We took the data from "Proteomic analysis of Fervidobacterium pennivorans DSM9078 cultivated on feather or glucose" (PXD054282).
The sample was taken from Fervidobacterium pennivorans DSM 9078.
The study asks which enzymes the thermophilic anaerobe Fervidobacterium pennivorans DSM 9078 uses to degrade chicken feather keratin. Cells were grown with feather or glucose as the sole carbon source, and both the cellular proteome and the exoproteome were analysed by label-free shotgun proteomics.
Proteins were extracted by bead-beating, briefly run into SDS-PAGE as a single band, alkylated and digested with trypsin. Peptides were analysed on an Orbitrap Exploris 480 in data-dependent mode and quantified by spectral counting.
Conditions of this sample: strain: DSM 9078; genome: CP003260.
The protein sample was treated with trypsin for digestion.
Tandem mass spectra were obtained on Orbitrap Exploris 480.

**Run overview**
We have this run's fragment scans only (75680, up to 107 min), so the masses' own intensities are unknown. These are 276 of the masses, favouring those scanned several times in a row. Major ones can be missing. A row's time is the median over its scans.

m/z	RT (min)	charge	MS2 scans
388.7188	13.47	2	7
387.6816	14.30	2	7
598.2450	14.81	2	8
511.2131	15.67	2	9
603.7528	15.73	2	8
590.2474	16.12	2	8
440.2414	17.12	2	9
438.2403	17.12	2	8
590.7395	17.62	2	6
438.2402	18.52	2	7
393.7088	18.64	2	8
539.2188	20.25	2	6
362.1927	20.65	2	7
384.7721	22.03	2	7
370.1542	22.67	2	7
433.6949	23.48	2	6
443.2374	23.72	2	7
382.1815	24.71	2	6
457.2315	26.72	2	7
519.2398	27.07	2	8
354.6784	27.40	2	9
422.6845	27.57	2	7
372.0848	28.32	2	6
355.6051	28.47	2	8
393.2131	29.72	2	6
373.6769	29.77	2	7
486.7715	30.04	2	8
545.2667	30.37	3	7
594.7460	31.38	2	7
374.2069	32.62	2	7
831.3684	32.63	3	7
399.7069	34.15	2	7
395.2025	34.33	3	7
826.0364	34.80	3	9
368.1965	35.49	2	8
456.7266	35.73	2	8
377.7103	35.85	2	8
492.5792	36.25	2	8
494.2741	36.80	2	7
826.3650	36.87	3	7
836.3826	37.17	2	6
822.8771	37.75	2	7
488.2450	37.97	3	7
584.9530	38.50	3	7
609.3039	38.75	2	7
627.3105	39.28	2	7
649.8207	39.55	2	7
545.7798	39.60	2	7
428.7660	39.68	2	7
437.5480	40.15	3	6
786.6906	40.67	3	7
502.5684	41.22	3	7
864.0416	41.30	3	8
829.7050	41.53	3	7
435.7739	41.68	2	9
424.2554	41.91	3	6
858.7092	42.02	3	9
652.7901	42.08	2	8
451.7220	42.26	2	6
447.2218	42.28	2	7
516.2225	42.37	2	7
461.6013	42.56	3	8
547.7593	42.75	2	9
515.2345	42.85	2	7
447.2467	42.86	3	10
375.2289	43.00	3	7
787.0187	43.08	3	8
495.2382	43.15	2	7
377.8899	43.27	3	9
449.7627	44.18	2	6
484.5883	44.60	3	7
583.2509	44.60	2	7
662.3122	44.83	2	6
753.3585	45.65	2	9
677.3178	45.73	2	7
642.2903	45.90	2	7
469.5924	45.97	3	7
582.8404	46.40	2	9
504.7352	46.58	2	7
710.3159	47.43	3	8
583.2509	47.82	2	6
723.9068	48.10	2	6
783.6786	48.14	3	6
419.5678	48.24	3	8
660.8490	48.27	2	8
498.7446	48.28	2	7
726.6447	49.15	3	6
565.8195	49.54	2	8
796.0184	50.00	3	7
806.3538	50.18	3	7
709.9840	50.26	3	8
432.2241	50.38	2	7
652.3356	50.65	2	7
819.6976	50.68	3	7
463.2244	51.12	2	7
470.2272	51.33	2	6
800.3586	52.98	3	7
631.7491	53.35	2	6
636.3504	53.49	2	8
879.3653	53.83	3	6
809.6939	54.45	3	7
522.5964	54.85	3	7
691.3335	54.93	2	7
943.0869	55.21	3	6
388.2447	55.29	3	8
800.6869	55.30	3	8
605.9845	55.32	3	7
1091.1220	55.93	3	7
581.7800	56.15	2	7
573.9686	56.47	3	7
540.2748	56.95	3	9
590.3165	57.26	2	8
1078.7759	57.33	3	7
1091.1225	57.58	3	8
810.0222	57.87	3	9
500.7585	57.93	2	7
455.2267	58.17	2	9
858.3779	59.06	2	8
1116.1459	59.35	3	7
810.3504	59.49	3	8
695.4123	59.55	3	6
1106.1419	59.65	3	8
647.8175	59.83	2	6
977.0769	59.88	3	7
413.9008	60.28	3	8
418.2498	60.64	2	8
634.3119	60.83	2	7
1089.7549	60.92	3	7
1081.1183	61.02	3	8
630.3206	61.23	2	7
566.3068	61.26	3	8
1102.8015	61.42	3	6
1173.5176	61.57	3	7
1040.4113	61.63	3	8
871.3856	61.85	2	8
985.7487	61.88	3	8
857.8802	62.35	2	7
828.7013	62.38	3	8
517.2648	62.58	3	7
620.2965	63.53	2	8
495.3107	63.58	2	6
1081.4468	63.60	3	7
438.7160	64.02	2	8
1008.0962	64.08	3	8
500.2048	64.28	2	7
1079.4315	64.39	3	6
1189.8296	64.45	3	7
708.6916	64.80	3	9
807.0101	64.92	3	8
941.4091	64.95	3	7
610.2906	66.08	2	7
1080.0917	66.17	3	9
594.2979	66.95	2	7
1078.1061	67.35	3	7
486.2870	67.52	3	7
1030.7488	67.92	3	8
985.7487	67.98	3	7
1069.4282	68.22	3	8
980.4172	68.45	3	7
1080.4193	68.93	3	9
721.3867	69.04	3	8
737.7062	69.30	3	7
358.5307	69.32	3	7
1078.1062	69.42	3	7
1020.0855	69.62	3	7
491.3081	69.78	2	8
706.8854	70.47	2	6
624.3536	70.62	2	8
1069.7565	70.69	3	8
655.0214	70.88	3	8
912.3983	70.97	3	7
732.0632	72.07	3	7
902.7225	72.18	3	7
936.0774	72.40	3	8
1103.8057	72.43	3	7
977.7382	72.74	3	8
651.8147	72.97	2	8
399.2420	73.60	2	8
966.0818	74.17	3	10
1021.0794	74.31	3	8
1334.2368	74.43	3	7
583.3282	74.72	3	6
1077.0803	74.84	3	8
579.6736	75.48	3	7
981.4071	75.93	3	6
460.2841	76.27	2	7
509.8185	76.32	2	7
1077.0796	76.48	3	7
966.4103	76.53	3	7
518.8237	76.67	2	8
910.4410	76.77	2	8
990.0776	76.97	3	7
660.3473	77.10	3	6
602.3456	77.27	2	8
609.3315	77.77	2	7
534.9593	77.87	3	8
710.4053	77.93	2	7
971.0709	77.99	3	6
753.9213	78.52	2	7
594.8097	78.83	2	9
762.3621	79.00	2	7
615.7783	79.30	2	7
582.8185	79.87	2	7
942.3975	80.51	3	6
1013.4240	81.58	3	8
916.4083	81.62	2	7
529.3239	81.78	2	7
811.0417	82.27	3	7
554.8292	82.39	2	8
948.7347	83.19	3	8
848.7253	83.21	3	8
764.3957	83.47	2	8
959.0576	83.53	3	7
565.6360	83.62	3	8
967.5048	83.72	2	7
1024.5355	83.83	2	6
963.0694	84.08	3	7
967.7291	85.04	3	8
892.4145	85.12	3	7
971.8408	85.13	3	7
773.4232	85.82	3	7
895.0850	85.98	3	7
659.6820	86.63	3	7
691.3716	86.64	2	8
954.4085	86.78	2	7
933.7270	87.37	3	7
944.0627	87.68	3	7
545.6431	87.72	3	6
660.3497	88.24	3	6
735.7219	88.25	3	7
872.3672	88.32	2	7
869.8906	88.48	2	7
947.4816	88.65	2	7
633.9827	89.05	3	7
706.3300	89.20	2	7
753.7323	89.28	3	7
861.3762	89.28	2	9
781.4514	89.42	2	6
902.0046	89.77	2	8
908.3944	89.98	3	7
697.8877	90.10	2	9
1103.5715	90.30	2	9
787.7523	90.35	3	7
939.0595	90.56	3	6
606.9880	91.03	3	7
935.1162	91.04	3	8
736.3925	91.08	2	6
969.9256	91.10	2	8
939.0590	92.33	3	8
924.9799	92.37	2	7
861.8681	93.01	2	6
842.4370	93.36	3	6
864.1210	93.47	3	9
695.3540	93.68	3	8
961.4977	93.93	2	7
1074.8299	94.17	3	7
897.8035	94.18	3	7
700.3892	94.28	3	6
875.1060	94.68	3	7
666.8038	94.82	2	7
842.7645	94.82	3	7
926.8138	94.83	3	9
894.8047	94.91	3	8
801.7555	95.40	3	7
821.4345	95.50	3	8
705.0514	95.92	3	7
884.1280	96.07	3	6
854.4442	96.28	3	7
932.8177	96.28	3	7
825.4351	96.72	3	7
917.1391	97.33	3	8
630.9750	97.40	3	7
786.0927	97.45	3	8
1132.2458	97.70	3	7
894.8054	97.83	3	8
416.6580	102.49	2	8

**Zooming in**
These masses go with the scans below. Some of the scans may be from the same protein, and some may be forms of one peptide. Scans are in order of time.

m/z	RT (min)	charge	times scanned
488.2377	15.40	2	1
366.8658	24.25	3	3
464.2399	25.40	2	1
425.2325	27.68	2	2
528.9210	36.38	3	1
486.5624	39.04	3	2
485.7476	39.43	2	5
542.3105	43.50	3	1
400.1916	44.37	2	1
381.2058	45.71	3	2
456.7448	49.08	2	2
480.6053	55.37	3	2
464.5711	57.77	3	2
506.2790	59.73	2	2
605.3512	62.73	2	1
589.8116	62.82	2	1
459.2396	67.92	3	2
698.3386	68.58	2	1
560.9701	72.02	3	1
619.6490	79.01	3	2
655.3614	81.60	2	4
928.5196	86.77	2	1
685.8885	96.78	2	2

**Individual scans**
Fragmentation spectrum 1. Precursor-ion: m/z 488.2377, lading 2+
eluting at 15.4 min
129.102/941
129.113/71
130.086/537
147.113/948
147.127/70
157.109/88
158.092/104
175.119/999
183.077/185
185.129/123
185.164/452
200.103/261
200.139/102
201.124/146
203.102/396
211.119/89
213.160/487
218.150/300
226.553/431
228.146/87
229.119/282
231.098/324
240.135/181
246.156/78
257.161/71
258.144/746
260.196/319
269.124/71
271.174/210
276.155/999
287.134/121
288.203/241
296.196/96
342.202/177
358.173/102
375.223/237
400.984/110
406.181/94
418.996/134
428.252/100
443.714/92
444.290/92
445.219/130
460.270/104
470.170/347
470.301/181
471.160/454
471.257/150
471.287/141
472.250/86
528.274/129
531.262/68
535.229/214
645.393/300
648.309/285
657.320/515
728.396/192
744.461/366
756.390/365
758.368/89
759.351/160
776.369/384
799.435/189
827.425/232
Best hit: AQQIEAC(+57.02)R (confidence 99%)
Source protein: Large ribosomal subunit protein uL16 (rplP, H9UD90)
Peaks accounted for: imm. R (129.11), y1-H2O (157.11), y1-NH3 (158.09), y1 (175.12), b2-NH3 (183.08), b2 (200.10), y3 (406.18), y7-H2O 2+ (443.71), y4 (535.23), y5 (648.31), y6-H2O (758.37), y6-NH3 (759.35), y6 (776.37)

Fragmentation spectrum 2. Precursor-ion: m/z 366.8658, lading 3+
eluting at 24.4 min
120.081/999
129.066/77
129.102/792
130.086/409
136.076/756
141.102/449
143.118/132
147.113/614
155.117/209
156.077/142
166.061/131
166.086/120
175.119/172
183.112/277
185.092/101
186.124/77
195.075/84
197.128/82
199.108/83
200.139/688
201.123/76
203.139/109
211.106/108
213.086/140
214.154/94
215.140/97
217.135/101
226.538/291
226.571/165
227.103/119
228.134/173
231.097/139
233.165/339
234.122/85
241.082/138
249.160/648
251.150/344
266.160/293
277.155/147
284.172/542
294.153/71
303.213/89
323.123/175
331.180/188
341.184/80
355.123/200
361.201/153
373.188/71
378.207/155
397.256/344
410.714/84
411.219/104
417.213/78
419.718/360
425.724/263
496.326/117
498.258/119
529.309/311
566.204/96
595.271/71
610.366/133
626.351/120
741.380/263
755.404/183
Best hit: IFPDKSYTK (confidence 99%)
Source protein: Large ribosomal subunit protein uL16 (rplP, H9UD90)
Peaks accounted for: imm. F (120.08), y1-H2O (129.10), y1-NH3 (130.09), imm. Y (136.08), y1 (147.11), a2 (233.17), internal-PDK (341.18), y7-H2O 2+ (410.71), y3 (411.22), b7-H2O 2+ (417.21), y7 2+ (419.72), y4 (498.26), y5 (626.35), y6 (741.38)

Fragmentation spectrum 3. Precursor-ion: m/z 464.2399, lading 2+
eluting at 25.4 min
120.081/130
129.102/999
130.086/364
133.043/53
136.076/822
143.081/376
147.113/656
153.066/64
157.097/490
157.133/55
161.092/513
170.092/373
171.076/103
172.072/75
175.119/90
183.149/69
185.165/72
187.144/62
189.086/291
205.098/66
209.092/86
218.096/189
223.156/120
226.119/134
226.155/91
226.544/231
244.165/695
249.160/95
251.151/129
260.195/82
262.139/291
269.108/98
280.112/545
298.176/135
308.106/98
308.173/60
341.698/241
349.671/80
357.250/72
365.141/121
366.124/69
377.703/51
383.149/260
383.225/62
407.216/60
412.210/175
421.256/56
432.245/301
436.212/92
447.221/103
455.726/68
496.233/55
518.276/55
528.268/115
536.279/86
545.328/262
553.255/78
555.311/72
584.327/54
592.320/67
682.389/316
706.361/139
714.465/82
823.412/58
Best hit: NMHIGIDK (confidence 99%)
Source protein: 3-oxoacyl-[acyl-carrier-protein] synthase 2 (Ferpe_0891, H9UBW0)
Peaks accounted for: y1-H2O (129.10), y1-NH3 (130.09), y1 (147.11), a2 (218.10), y2 (262.14), internal-HIG (308.17), y6 2+ (341.70), b3-H2O (365.14), b3-NH3 (366.12), b3 (383.15), y7 2+ (407.22), internal-HIGI (421.26), y4 (432.25), precursor-NH3 2+ (455.73), b4 (496.23), y5 (545.33), b5 (553.26), y6 (682.39)

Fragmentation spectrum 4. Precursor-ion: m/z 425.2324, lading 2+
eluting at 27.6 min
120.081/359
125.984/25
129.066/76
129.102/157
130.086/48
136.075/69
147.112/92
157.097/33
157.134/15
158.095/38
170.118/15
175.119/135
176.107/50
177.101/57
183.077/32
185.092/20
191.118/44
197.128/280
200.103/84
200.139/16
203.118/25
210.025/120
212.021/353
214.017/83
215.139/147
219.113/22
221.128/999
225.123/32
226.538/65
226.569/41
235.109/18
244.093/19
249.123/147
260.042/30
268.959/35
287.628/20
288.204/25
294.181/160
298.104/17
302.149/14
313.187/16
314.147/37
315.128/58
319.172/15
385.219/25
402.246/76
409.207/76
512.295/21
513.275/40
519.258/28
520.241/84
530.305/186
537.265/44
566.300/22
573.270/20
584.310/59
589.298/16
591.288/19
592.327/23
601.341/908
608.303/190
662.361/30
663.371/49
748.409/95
Best hit: TFAQNLR (confidence 99%)
Source protein: 3-oxoacyl-[acyl-carrier-protein] synthase 2 (Ferpe_0891, H9UBW0)
Peaks accounted for: imm. F (120.08), y1-NH3 (158.10), y1 (175.12), internal-FA-CO (191.12), internal-AQ (200.10), internal-FA (219.11), a2 (221.13), b2 (249.12), y2 (288.20), b3-H2O (302.15), internal-AQN (314.15), y3-NH3 (385.22), y3 (402.25), y4-H2O (512.30), y4-NH3 (513.28), y4 (530.31), y5-NH3 (584.31), y5 (601.34), y6 (748.41)

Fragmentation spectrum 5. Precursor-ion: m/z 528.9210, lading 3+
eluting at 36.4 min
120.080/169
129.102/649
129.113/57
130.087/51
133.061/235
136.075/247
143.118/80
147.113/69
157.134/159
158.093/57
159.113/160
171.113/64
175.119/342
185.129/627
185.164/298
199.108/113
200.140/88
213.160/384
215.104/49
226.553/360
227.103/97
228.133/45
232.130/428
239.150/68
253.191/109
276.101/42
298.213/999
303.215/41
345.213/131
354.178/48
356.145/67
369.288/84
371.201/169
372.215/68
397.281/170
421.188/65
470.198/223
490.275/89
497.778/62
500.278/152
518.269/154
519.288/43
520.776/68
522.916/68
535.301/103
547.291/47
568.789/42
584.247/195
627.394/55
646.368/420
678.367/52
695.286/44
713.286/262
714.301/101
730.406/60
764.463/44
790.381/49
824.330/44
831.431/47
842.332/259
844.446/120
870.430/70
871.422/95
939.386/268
Best hit: VRDFKPEEYMDR (confidence 99%)
Source protein: 3-oxoacyl-[acyl-carrier-protein] synthase 2 (Ferpe_0891, H9UBW0)
Peaks accounted for: b2-NH3 2+ (120.08), imm. R (129.11), imm. Y (136.08), y1-NH3 (158.09), y1 (175.12), b2-NH3 (239.15), b3-NH3 (354.18), internal-PEE (356.15), b3 (371.20), b6 2+ (372.22), y3 (421.19), y7 2+ (470.20), a4 (490.28), b4 (518.27), precursor-H2O 3+ (522.92), y4 (584.25), b5 (646.37), y5-H2O (695.29), y5 (713.29), y6-H2O (824.33), y6 (842.33), y7 (939.39)

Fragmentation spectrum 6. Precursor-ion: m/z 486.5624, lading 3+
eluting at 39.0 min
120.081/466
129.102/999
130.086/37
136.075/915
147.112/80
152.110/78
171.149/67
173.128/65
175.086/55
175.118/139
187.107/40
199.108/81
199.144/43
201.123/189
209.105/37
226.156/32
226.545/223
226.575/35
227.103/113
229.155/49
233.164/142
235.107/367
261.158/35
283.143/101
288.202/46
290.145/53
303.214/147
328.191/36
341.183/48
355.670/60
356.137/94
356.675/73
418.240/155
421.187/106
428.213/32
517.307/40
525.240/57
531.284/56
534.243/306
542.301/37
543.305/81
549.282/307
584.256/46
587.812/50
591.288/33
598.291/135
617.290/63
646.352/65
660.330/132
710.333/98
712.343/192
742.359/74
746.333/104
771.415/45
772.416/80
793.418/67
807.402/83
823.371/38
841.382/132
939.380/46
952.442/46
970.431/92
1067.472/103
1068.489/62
Best hit: DFKPEEYMDRK (confidence 99%)
Source protein: 3-oxoacyl-[acyl-carrier-protein] synthase 2 (Ferpe_0891, H9UBW0)
Peaks accounted for: imm. F (120.08), y1-H2O (129.10), y1-NH3 (130.09), imm. Y (136.08), y1 (147.11), y2 2+ (152.11), internal-PE-CO (199.11), internal-KP (226.16), internal-PE (227.10), a2 (235.11), y2 (303.21), y5 2+ (356.68), y3 (418.24), y8-H2O 2+ (525.24), y8 2+ (534.24), y4 (549.28), y9 2+ (598.29), b5 (617.29), y5 (712.34), b6 (746.33), y6-H2O (823.37), y6 (841.38), y7 (970.43), y8 (1067.47)

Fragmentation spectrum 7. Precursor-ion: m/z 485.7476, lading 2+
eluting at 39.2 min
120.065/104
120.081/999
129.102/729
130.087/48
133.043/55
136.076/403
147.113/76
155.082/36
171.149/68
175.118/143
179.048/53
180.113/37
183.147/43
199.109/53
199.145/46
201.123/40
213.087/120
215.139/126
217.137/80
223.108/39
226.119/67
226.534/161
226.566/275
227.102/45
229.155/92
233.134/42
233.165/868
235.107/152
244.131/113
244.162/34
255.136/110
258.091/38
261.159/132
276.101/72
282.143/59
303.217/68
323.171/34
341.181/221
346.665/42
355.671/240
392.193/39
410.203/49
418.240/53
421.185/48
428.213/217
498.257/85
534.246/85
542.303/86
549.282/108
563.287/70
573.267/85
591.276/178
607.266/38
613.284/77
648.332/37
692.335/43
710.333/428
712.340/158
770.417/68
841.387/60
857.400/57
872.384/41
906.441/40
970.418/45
Against scan 2, this peptide measures about 128.09 Da lighter. Shifted by that mass, divided by the ion's charge: scan 2's y5 to 498.26 (y4 here), y6 to 613.28 (y5 here), y7 2+ to 355.67 (y6 2+ here).
Best hit: IFPDKSYT (confidence 98%)
Source protein: Large ribosomal subunit protein uL16 (rplP, H9UD90)
Peaks accounted for: y1 (120.07), imm. F (120.08), imm. Y (136.08), internal-PD (213.09), a2 (233.17), b2 (261.16), internal-PDK (341.18), y6-H2O 2+ (346.67), y6 2+ (355.67), internal-PDKS (428.21), y4 (498.26), internal-PDKSY (591.28), y5 (613.28), y6 (710.33), y7 (857.40)

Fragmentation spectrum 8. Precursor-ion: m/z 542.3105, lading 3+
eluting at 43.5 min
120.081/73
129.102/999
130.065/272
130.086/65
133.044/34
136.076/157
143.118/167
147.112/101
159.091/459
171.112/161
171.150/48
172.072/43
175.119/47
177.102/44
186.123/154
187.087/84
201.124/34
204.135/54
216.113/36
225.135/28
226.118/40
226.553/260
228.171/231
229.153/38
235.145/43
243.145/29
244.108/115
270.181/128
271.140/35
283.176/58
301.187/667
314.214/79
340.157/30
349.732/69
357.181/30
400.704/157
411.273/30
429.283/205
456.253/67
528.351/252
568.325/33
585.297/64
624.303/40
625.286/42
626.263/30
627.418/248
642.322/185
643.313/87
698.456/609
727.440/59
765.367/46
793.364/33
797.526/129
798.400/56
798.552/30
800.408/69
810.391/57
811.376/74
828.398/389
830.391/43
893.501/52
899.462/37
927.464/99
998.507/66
Best hit: GKGNVEGWVAVVKPGK (confidence 99%)
Source protein: Large ribosomal subunit protein uL16 (rplP, H9UD90)
Peaks accounted for: y1-H2O (129.10), y1-NH3 (130.09), internal-VA-CO (143.12), y1 (147.11), imm. W (159.09), internal-VA (171.11), internal-GN (172.07), b2 (186.12), y2 (204.14), internal-GW-CO (216.11), b3-H2O (225.14), b3-NH3 (226.12), internal-VK (228.17), b3 (243.15), internal-GW (244.11), internal-VAV (270.18), internal-GNV (271.14), y3-H2O (283.18), y3 (301.19), y6 2+ (314.21), b4-NH3 (340.16), y7 2+ (349.73), y4-H2O (411.27), y4 (429.28), b5 (456.25), y5 (528.35), b6 (585.30), b7-H2O (624.30), b7-NH3 (625.29), y6 (627.42), b7 (642.32), y7 (698.46), y8 (797.53), a8 (800.41), b8-H2O (810.39), b8-NH3 (811.38), b8 (828.40), b9 (927.46), b10 (998.51)

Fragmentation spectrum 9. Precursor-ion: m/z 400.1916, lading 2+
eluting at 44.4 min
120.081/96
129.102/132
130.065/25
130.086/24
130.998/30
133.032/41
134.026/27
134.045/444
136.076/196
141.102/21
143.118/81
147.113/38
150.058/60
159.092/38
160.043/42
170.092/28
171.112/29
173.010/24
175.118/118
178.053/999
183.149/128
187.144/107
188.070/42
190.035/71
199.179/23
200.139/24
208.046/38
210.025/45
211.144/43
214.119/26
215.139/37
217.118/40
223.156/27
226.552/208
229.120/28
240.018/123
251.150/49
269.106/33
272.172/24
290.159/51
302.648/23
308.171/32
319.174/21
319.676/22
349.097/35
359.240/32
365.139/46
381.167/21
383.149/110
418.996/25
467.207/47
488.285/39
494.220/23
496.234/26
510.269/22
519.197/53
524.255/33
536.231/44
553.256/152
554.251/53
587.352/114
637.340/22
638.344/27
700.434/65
Against scan 3, the neutral mass is about 128.10 Da lighter. The peaks in common include scan 3's b3, b4 and b5. Moved by the same mass: that scan's y2 to 134.05 (y1 here).
Best hit: NMHIGID (confidence 95%)
Source protein: 3-oxoacyl-[acyl-carrier-protein] synthase 2 (Ferpe_0891, H9UBW0)
Peaks accounted for: y1 (134.05), y2-H2O (229.12), b3-H2O (365.14), b3 (383.15), b4 (496.23), b5-NH3 (536.23), b5 (553.26)

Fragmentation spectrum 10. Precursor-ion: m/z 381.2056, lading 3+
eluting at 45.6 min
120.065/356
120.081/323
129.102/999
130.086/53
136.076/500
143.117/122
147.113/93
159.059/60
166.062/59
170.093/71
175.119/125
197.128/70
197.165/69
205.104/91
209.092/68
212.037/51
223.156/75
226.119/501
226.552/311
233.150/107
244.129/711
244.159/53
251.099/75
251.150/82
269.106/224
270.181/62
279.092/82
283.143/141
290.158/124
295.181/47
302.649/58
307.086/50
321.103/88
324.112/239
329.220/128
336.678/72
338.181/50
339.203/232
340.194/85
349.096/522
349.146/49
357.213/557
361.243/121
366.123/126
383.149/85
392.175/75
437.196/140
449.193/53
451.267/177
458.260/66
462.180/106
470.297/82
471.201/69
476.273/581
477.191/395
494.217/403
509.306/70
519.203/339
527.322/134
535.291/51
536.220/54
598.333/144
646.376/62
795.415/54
Relative to scan 3, the neutral mass is about 214.13 Da heavier. Shared peaks include scan 3's b3. Shifted by that mass: scan 3's y1 to 361.24 (y3 here), y2 to 476.27 (y4 here), y4 to 646.38 (y6 here).
Best hit: NMHIGIDKIT (confidence 90%)
Source protein: 3-oxoacyl-[acyl-carrier-protein] synthase 2 (Ferpe_0891, H9UBW0)
Peaks accounted for: y1 (120.07), y2 (233.15), y5 2+ (295.18), y3 (361.24), b3-NH3 (366.12), b3 (383.15), y4-H2O (458.26), y4 (476.27), y6 (646.38)

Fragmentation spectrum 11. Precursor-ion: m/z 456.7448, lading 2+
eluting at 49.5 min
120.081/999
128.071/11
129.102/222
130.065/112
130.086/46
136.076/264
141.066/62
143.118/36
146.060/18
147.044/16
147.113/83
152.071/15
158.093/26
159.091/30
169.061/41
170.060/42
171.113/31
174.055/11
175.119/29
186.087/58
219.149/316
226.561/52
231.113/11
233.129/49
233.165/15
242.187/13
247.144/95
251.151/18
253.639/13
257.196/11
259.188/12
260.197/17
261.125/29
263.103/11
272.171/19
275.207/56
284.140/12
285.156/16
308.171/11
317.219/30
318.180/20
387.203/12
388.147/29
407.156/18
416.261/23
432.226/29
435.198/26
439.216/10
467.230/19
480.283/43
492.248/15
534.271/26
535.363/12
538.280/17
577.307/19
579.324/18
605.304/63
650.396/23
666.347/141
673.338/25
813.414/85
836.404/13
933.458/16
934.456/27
Best hit: VFGEYGLK (confidence 99%)
Source protein: Large ribosomal subunit protein uL16 (rplP, H9UD90)
Peaks accounted for: imm. F (120.08), y1-H2O (129.10), y1-NH3 (130.09), imm. Y (136.08), internal-GL-CO (143.12), y1 (147.11), internal-GL (171.11), a2 (219.15), y2-H2O (242.19), b2 (247.14), y2 (260.20), y3 (317.22), internal-GEYG (407.16), y4 (480.28), y6 (666.35), y7 (813.41)

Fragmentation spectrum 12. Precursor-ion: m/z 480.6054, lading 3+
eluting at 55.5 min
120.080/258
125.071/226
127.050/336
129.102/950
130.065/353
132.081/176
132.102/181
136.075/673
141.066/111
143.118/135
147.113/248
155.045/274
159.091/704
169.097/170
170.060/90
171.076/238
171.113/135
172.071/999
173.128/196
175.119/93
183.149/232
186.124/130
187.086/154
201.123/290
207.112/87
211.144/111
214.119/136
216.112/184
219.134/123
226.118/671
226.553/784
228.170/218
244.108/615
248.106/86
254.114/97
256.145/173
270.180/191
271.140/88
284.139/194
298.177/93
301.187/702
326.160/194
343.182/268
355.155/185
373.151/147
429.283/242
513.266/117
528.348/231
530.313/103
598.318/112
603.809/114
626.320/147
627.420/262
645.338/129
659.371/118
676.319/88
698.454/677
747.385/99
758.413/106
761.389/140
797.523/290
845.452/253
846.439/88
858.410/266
Against scan 8, this peptide measures about 185.12 Da lighter. Recurring here: scan 8's y1, y3, y4, y5, y6, y7 and y8. Shifted by that mass: that scan's b5 to 271.14 (b3 here).
Best hit: GNVEGWVAVVKPGK (confidence 99%)
Source protein: Large ribosomal subunit protein uL16 (rplP, H9UD90)
Peaks accounted for: y1-H2O (129.10), y1 (147.11), b2-NH3 (155.05), imm. W (159.09), b2 (172.07), y2-H2O (186.12), b3-NH3 (254.11), internal-VAV (270.18), b3 (271.14), y3 (301.19), internal-EGW (373.15), y4 (429.28), y5 (528.35), y6 (627.42), y7 (698.45), y8 (797.52)

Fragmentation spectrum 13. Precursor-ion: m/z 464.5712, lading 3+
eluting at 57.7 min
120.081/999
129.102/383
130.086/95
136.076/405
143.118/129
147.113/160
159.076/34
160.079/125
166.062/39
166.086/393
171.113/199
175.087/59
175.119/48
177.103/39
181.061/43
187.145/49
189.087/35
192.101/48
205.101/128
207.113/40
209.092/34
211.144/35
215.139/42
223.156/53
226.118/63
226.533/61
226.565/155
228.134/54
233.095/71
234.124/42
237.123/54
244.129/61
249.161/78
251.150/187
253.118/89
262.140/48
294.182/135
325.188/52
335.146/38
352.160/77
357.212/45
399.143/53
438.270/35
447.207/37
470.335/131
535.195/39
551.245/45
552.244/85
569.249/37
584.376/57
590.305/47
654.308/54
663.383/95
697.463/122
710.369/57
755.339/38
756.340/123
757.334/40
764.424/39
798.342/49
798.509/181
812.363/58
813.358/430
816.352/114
Best hit: NM(+15.99)HIGIDKITSF (confidence 50%); NMH(+15.99)IGIDKITSF (confidence 5%)
Source protein: 3-oxoacyl-[acyl-carrier-protein] synthase 2 (Ferpe_0891, H9UBW0), if the peptide is right
Peaks accounted for under the best match: imm. F (120.08), y1 (166.09), y2 (253.12), b3-CH4SO (335.15), internal-IDK (357.21), b3 (399.14), b5-H2O (551.25), b5 (569.25), y6 (710.37)

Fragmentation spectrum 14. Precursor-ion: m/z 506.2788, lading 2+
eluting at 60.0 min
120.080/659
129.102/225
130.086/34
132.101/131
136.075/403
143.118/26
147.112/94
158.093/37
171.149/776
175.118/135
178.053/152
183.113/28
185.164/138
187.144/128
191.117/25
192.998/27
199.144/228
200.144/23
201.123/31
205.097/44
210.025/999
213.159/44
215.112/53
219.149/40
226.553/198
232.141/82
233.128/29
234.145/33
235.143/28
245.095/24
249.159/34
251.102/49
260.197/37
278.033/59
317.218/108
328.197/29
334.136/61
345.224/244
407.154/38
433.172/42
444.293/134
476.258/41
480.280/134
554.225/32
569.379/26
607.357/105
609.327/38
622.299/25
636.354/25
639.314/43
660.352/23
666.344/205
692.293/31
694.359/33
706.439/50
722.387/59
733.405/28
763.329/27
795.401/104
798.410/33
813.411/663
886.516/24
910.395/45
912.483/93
Relative to scan 11, the neutral mass is about 99.07 Da heavier. The peaks in common include scan 11's y1, y2, y3, y4, y6 and y7.
Best hit: VVFGEYGLK (confidence 99%)
Source protein: Large ribosomal subunit protein uL16 (rplP, H9UD90)
Peaks accounted for: imm. F (120.08), y1-H2O (129.10), y1-NH3 (130.09), imm. Y (136.08), y1 (147.11), a2 (171.15), b2 (199.14), internal-FG (205.10), y2 (260.20), y3 (317.22), b3-H2O (328.20), internal-GEYG (407.15), y4 (480.28), y5 (609.33), y6 (666.34), y7-H2O (795.40), y7 (813.41), y8 (912.48)

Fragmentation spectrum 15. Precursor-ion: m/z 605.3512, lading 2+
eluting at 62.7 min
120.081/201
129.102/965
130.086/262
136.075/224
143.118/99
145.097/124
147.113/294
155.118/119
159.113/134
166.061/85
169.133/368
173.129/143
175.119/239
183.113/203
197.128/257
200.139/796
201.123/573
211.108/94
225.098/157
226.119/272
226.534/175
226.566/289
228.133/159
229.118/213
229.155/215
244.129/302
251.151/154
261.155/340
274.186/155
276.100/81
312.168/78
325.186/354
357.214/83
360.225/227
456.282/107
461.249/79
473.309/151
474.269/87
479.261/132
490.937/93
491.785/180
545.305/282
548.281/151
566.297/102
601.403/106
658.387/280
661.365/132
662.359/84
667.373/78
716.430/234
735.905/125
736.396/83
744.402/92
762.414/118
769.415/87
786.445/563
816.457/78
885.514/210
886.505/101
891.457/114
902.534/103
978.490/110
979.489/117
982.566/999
Best hit: NLPVQIAAEVR (confidence 99%)
Source protein: 3-oxoacyl-[acyl-carrier-protein] synthase 2 (Ferpe_0891, H9UBW0)
Peaks accounted for: y1 (175.12), a2 (200.14), b2-NH3 (211.11), b2 (228.13), y2 (274.19), b3 (325.19), y4 (474.27), y9 2+ (491.79), y5 (545.31), y6 (658.39), y7-NH3 (769.42), y7 (786.45), y8 (885.51), y9 (982.57)

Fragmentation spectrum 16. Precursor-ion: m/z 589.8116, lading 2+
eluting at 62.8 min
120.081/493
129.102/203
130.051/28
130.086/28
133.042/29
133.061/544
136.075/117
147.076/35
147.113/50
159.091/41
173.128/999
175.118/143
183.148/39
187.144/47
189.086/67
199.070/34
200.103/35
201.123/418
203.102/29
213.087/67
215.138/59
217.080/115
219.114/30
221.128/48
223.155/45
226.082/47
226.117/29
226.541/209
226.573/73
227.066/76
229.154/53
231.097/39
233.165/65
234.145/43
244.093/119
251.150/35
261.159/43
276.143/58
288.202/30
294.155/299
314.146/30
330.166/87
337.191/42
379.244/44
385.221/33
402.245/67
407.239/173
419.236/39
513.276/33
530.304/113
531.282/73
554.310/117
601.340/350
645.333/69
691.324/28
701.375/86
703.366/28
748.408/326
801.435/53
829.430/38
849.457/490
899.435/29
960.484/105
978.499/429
Against scan 4, the neutral mass is about 329.16 Da heavier. Recurring here: scan 4's y1, y2, y3, y4, y5 and y6.
Best hit: SLETFAQNLR (confidence 99%)
Source protein: 3-oxoacyl-[acyl-carrier-protein] synthase 2 (Ferpe_0891, H9UBW0)
Peaks accounted for: imm. F (120.08), a2 (173.13), y1 (175.12), internal-AQ (200.10), b2 (201.12), internal-ET-CO (203.10), internal-ET-H2O (213.09), internal-FA (219.11), internal-ET (231.10), y2 (288.20), internal-AQN (314.15), b3 (330.17), y3-NH3 (385.22), y3 (402.25), y4-NH3 (513.28), y4 (530.30), y5 (601.34), y6 (748.41), y7 (849.46), y8-H2O (960.48), y8 (978.50)

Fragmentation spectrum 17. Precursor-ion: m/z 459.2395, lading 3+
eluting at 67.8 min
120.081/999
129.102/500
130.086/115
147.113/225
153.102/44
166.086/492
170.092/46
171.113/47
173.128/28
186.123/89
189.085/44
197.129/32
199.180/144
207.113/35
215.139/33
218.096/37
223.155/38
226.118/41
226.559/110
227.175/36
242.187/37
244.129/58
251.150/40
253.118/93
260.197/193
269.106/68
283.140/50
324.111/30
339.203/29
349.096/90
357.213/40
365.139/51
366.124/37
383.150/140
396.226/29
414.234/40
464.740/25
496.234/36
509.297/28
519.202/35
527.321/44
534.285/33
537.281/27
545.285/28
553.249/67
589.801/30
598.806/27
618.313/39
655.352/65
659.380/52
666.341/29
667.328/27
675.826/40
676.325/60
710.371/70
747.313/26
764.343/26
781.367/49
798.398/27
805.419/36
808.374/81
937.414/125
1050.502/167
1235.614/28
Against scan 3, this peptide measures about 448.23 Da heavier. Recurring here: scan 3's b3 and b4. Moved by the same mass: that scan's y2 to 710.37 (y6 here).
Best hit: NMHIGIDKITSF (confidence 99%)
Source protein: 3-oxoacyl-[acyl-carrier-protein] synthase 2 (Ferpe_0891, H9UBW0)
Peaks accounted for: imm. F (120.08), y1 (166.09), a2 (218.10), y2 (253.12), internal-IDK (357.21), b3-H2O (365.14), b3-NH3 (366.12), b3 (383.15), internal-GIDK (414.23), b4 (496.23), b6 (666.34), y6 (710.37), b7-NH3 (764.34), b7 (781.37)

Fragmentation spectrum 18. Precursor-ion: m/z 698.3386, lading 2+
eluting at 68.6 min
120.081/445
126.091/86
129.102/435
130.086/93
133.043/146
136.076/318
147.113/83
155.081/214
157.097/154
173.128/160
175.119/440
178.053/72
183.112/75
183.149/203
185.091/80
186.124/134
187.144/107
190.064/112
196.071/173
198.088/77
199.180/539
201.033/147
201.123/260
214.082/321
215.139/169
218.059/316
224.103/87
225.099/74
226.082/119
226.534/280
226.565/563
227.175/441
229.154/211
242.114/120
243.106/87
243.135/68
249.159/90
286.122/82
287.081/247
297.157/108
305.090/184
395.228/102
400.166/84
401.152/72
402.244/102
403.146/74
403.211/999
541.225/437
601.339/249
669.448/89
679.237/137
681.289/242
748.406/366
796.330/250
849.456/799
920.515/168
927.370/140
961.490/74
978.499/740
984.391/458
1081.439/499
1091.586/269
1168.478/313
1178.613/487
Against scan 16, the neutral mass is about 217.05 Da heavier. Shared peaks include that scan's y1, y3, y5, y6, y7 and y8.
Best hit: GC(+57.02)SLETFAQNLR (confidence 99%)
Source protein: 3-oxoacyl-[acyl-carrier-protein] synthase 2 (Ferpe_0891, H9UBW0)
Peaks accounted for: imm. F (120.08), imm. C(cam) (133.04), y1 (175.12), a2 (190.06), b2 (218.06), b3-H2O (287.08), b3 (305.09), b4-H2O (400.17), y3 (402.24), y5 (601.34), y6 (748.41), y7 (849.46), y8 (978.50), y9 (1091.59), y10 (1178.61)

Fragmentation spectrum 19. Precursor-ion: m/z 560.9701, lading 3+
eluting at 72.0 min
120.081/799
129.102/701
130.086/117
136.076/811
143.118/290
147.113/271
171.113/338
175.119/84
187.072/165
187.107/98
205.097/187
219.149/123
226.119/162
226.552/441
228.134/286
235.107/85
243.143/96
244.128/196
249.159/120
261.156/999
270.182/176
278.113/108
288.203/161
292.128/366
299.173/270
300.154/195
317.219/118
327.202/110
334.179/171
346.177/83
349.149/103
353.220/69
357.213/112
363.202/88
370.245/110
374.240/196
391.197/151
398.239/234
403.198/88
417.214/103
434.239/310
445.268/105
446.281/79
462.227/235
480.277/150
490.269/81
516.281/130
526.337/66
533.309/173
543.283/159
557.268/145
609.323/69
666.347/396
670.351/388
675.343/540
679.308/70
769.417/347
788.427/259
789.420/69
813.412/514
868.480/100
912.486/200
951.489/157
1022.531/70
Compared with scan 14, the neutral mass is about 669.35 Da heavier. The peaks in common include scan 14's y1, y3, y4, y5, y6, y7 and y8. Shifted by that mass: that scan's b2 to 868.48 (b10 here).
Best hit: GDAKGGALVVFGEYGLK (confidence 99%)
Source protein: Large ribosomal subunit protein uL16 (rplP, H9UD90)
Peaks accounted for: imm. F (120.08), y1-H2O (129.10), y1-NH3 (130.09), imm. Y (136.08), y1 (147.11), b6-NH3 2+ (235.11), internal-KGG (243.14), internal-GGAL (299.17), y3 (317.22), y4 (480.28), b7 (557.27), y5 (609.32), y6 (666.35), b8 (670.35), b9 (769.42), y7 (813.41), b10 (868.48), y8 (912.49)

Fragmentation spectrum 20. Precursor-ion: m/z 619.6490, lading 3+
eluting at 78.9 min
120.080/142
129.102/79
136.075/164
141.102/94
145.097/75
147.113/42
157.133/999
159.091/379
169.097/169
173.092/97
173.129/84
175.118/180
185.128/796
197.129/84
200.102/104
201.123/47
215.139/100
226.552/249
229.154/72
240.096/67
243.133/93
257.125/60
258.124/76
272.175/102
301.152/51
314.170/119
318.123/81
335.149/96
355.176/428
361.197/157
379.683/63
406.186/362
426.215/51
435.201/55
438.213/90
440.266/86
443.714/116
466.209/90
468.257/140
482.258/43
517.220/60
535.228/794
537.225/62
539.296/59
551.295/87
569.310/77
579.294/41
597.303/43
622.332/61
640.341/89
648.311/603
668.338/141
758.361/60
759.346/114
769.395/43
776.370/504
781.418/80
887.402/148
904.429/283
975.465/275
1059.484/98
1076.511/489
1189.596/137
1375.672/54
Against scan 1, the neutral mass is about 881.46 Da heavier. The peaks in common include scan 1's y1, y3, y4, y5 and y6.
Best hit: ALEPAWITAQQIEAC(+57.02)R (confidence 99%)
Source protein: Large ribosomal subunit protein uL16 (rplP, H9UD90)
Peaks accounted for: internal-PA-CO (141.10), internal-TA-CO (145.10), a2 (157.13), imm. W (159.09), internal-PA (169.10), internal-TA (173.09), y1 (175.12), b2 (185.13), internal-IT-H2O (197.13), internal-AQ (200.10), internal-IT (215.14), internal-LE (243.13), internal-QQ (257.13), internal-AW (258.12), internal-TAQ (301.15), b3 (314.17), y2-NH3 (318.12), y2 (335.15), internal-PAW (355.18), y6-H2O 2+ (379.68), y3 (406.19), y7-H2O 2+ (443.71), internal-PAWI (468.26), b5 (482.26), y4-H2O (517.22), y4 (535.23), internal-PAWIT (569.31), a6 (640.34), y5 (648.31), b6 (668.34), y6-H2O (758.36), y6-NH3 (759.35), y6 (776.37), b7 (781.42), y7-NH3 (887.40), y7 (904.43), y8 (975.47), y9-NH3 (1059.48), y9 (1076.51), y10 (1189.60), y11 (1375.67)

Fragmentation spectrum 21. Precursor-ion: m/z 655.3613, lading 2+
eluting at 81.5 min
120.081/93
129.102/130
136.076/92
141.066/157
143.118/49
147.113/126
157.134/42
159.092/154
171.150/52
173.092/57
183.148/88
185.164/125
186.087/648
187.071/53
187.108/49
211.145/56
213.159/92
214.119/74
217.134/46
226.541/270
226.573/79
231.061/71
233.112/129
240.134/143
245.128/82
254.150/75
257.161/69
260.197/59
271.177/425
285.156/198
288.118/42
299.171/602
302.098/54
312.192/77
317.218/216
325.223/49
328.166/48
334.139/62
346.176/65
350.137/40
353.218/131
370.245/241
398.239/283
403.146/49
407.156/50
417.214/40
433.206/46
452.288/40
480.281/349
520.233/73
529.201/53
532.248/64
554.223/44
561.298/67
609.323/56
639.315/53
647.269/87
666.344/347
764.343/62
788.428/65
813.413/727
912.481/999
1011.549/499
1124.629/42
Compared with scan 14, the neutral mass is about 298.17 Da heavier. Shared peaks include scan 14's y1, y2, y3, y4, y5, y6, y7 and y8.
Best hit: GGALVVFGEYGLK (confidence 99%)
Source protein: Large ribosomal subunit protein uL16 (rplP, H9UD90)
Peaks accounted for: imm. F (120.08), y1-H2O (129.10), imm. Y (136.08), y1 (147.11), internal-LV-CO (185.16), b3 (186.09), internal-GE (187.07), internal-LV (213.16), y2 (260.20), a4 (271.18), b4 (299.17), y3 (317.22), internal-FGE (334.14), internal-GEY (350.14), a5 (370.25), b5 (398.24), internal-GEYG (407.16), internal-VFGE (433.21), y4 (480.28), y5 (609.32), y6 (666.34), y7 (813.41), y8 (912.48), y9 (1011.55), y10 (1124.63)

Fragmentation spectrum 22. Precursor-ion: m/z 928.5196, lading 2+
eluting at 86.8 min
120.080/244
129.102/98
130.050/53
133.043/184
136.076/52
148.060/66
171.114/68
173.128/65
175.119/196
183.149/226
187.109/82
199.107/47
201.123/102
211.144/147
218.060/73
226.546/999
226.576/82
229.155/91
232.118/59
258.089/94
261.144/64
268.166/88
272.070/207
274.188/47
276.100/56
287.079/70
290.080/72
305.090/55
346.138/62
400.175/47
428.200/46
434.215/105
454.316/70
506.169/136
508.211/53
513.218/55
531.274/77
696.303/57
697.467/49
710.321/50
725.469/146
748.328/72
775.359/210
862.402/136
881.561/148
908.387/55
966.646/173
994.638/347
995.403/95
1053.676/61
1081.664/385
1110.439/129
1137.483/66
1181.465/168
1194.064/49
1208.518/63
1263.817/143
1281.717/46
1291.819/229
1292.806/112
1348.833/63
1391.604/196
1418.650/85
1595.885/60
Best hit: RVVVTGIGVISPIGC(+57.02)SLE (confidence 99%)
Source protein: 3-oxoacyl-[acyl-carrier-protein] synthase 2 (Ferpe_0891, H9UBW0)
Peaks accounted for: y1-H2O (130.05), imm. C(cam) (133.04), y1 (148.06), y2 (261.14), internal-PIG (268.17), internal-GC(+57.02)S-H2O (287.08), internal-GC(+57.02)S (305.09), internal-PIGC(+57.02) (428.20), b4 (454.32), y4 (508.21), b7 (725.47), y7 (775.36), y8 (862.40), b9 (881.56), a10 (966.65), b10 (994.64), a11 (1053.68), b11 (1081.66), a13 (1263.82), b13 (1291.82), b14 (1348.83), b16 (1595.89)

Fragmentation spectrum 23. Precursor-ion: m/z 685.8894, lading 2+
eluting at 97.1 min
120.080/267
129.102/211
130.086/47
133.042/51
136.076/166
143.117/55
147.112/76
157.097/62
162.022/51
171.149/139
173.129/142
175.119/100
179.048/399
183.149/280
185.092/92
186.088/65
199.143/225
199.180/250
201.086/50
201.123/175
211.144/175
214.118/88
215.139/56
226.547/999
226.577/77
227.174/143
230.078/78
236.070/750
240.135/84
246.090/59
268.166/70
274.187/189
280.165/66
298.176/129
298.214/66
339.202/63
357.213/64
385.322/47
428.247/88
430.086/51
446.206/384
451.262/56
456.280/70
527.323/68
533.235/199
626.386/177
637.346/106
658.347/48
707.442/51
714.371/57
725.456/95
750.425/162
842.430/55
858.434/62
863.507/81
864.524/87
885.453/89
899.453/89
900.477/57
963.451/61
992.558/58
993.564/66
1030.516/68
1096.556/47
Best hit: VVVTGIGVISPIGC(+57.02) (confidence 99%)
Source protein: 3-oxoacyl-[acyl-carrier-protein] synthase 2 (Ferpe_0891, H9UBW0)
Peaks accounted for: imm. C(cam) (133.04), a2 (171.15), y1 (179.05), b2 (199.14), y2 (236.07), internal-PIG (268.17), internal-ISP-H2O (280.17), internal-ISP (298.18), b3 (298.21), internal-VVTG (357.21), y4 (446.21), b5 (456.28), y5 (533.24), b7 (626.39), b8-H2O (707.44), b8 (725.46)

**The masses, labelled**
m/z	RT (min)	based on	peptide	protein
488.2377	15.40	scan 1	AQQIEAC(+57.02)R	rplP
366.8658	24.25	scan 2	IFPDKSYTK	rplP
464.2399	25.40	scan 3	NMHIGIDK	3-oxoacyl-[acyl-carrier-protein] synthase 2 (H9UBW0)
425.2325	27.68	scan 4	TFAQNLR	3-oxoacyl-[acyl-carrier-protein] synthase 2 (H9UBW0)
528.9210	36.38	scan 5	VRDFKPEEYMDR	3-oxoacyl-[acyl-carrier-protein] synthase 2 (H9UBW0)
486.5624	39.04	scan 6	DFKPEEYMDRK	3-oxoacyl-[acyl-carrier-protein] synthase 2 (H9UBW0)
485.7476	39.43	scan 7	IFPDKSYT	rplP
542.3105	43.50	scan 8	GKGNVEGWVAVVKPGK	rplP
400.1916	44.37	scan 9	NMHIGID	3-oxoacyl-[acyl-carrier-protein] synthase 2 (H9UBW0)
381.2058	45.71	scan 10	NMHIGIDKIT	3-oxoacyl-[acyl-carrier-protein] synthase 2 (H9UBW0)
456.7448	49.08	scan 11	VFGEYGLK	rplP
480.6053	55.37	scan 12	GNVEGWVAVVKPGK	rplP
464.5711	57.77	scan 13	NM(+15.99)HIGIDKITSF (only a guess)	3-oxoacyl-[acyl-carrier-protein] synthase 2 (H9UBW0), if the peptide is right
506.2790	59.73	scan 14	VVFGEYGLK	rplP
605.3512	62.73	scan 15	NLPVQIAAEVR	3-oxoacyl-[acyl-carrier-protein] synthase 2 (H9UBW0)
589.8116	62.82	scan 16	SLETFAQNLR	3-oxoacyl-[acyl-carrier-protein] synthase 2 (H9UBW0)
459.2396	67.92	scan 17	NMHIGIDKITSF	3-oxoacyl-[acyl-carrier-protein] synthase 2 (H9UBW0)
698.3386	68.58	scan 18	GC(+57.02)SLETFAQNLR	3-oxoacyl-[acyl-carrier-protein] synthase 2 (H9UBW0)
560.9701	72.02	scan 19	GDAKGGALVVFGEYGLK	rplP
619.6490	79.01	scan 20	ALEPAWITAQQIEAC(+57.02)R	rplP
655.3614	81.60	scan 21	GGALVVFGEYGLK	rplP
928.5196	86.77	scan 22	RVVVTGIGVISPIGC(+57.02)SLE	3-oxoacyl-[acyl-carrier-protein] synthase 2 (H9UBW0)
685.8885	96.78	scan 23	VVVTGIGVISPIGC(+57.02)	3-oxoacyl-[acyl-carrier-protein] synthase 2 (H9UBW0)

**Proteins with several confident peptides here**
- Scans 1, 2, 7, 8, 11, 12, 14, 19, 20 and 21: 10 peptides of Large ribosomal subunit protein uL16 (rplP, H9UD90). These scans cover residues 19-51, 68-76 and 86-101 of its 142 residues.
- Scans 3, 4, 5, 6, 9, 10, 15, 16, 17, 18, 22 and 23: 12 peptides of 3-oxoacyl-[acyl-carrier-protein] synthase 2 (Ferpe_0891, H9UBW0). These scans cover residues 4-40 and 44-65 of its 411 residues. Scan 13 may belong here too.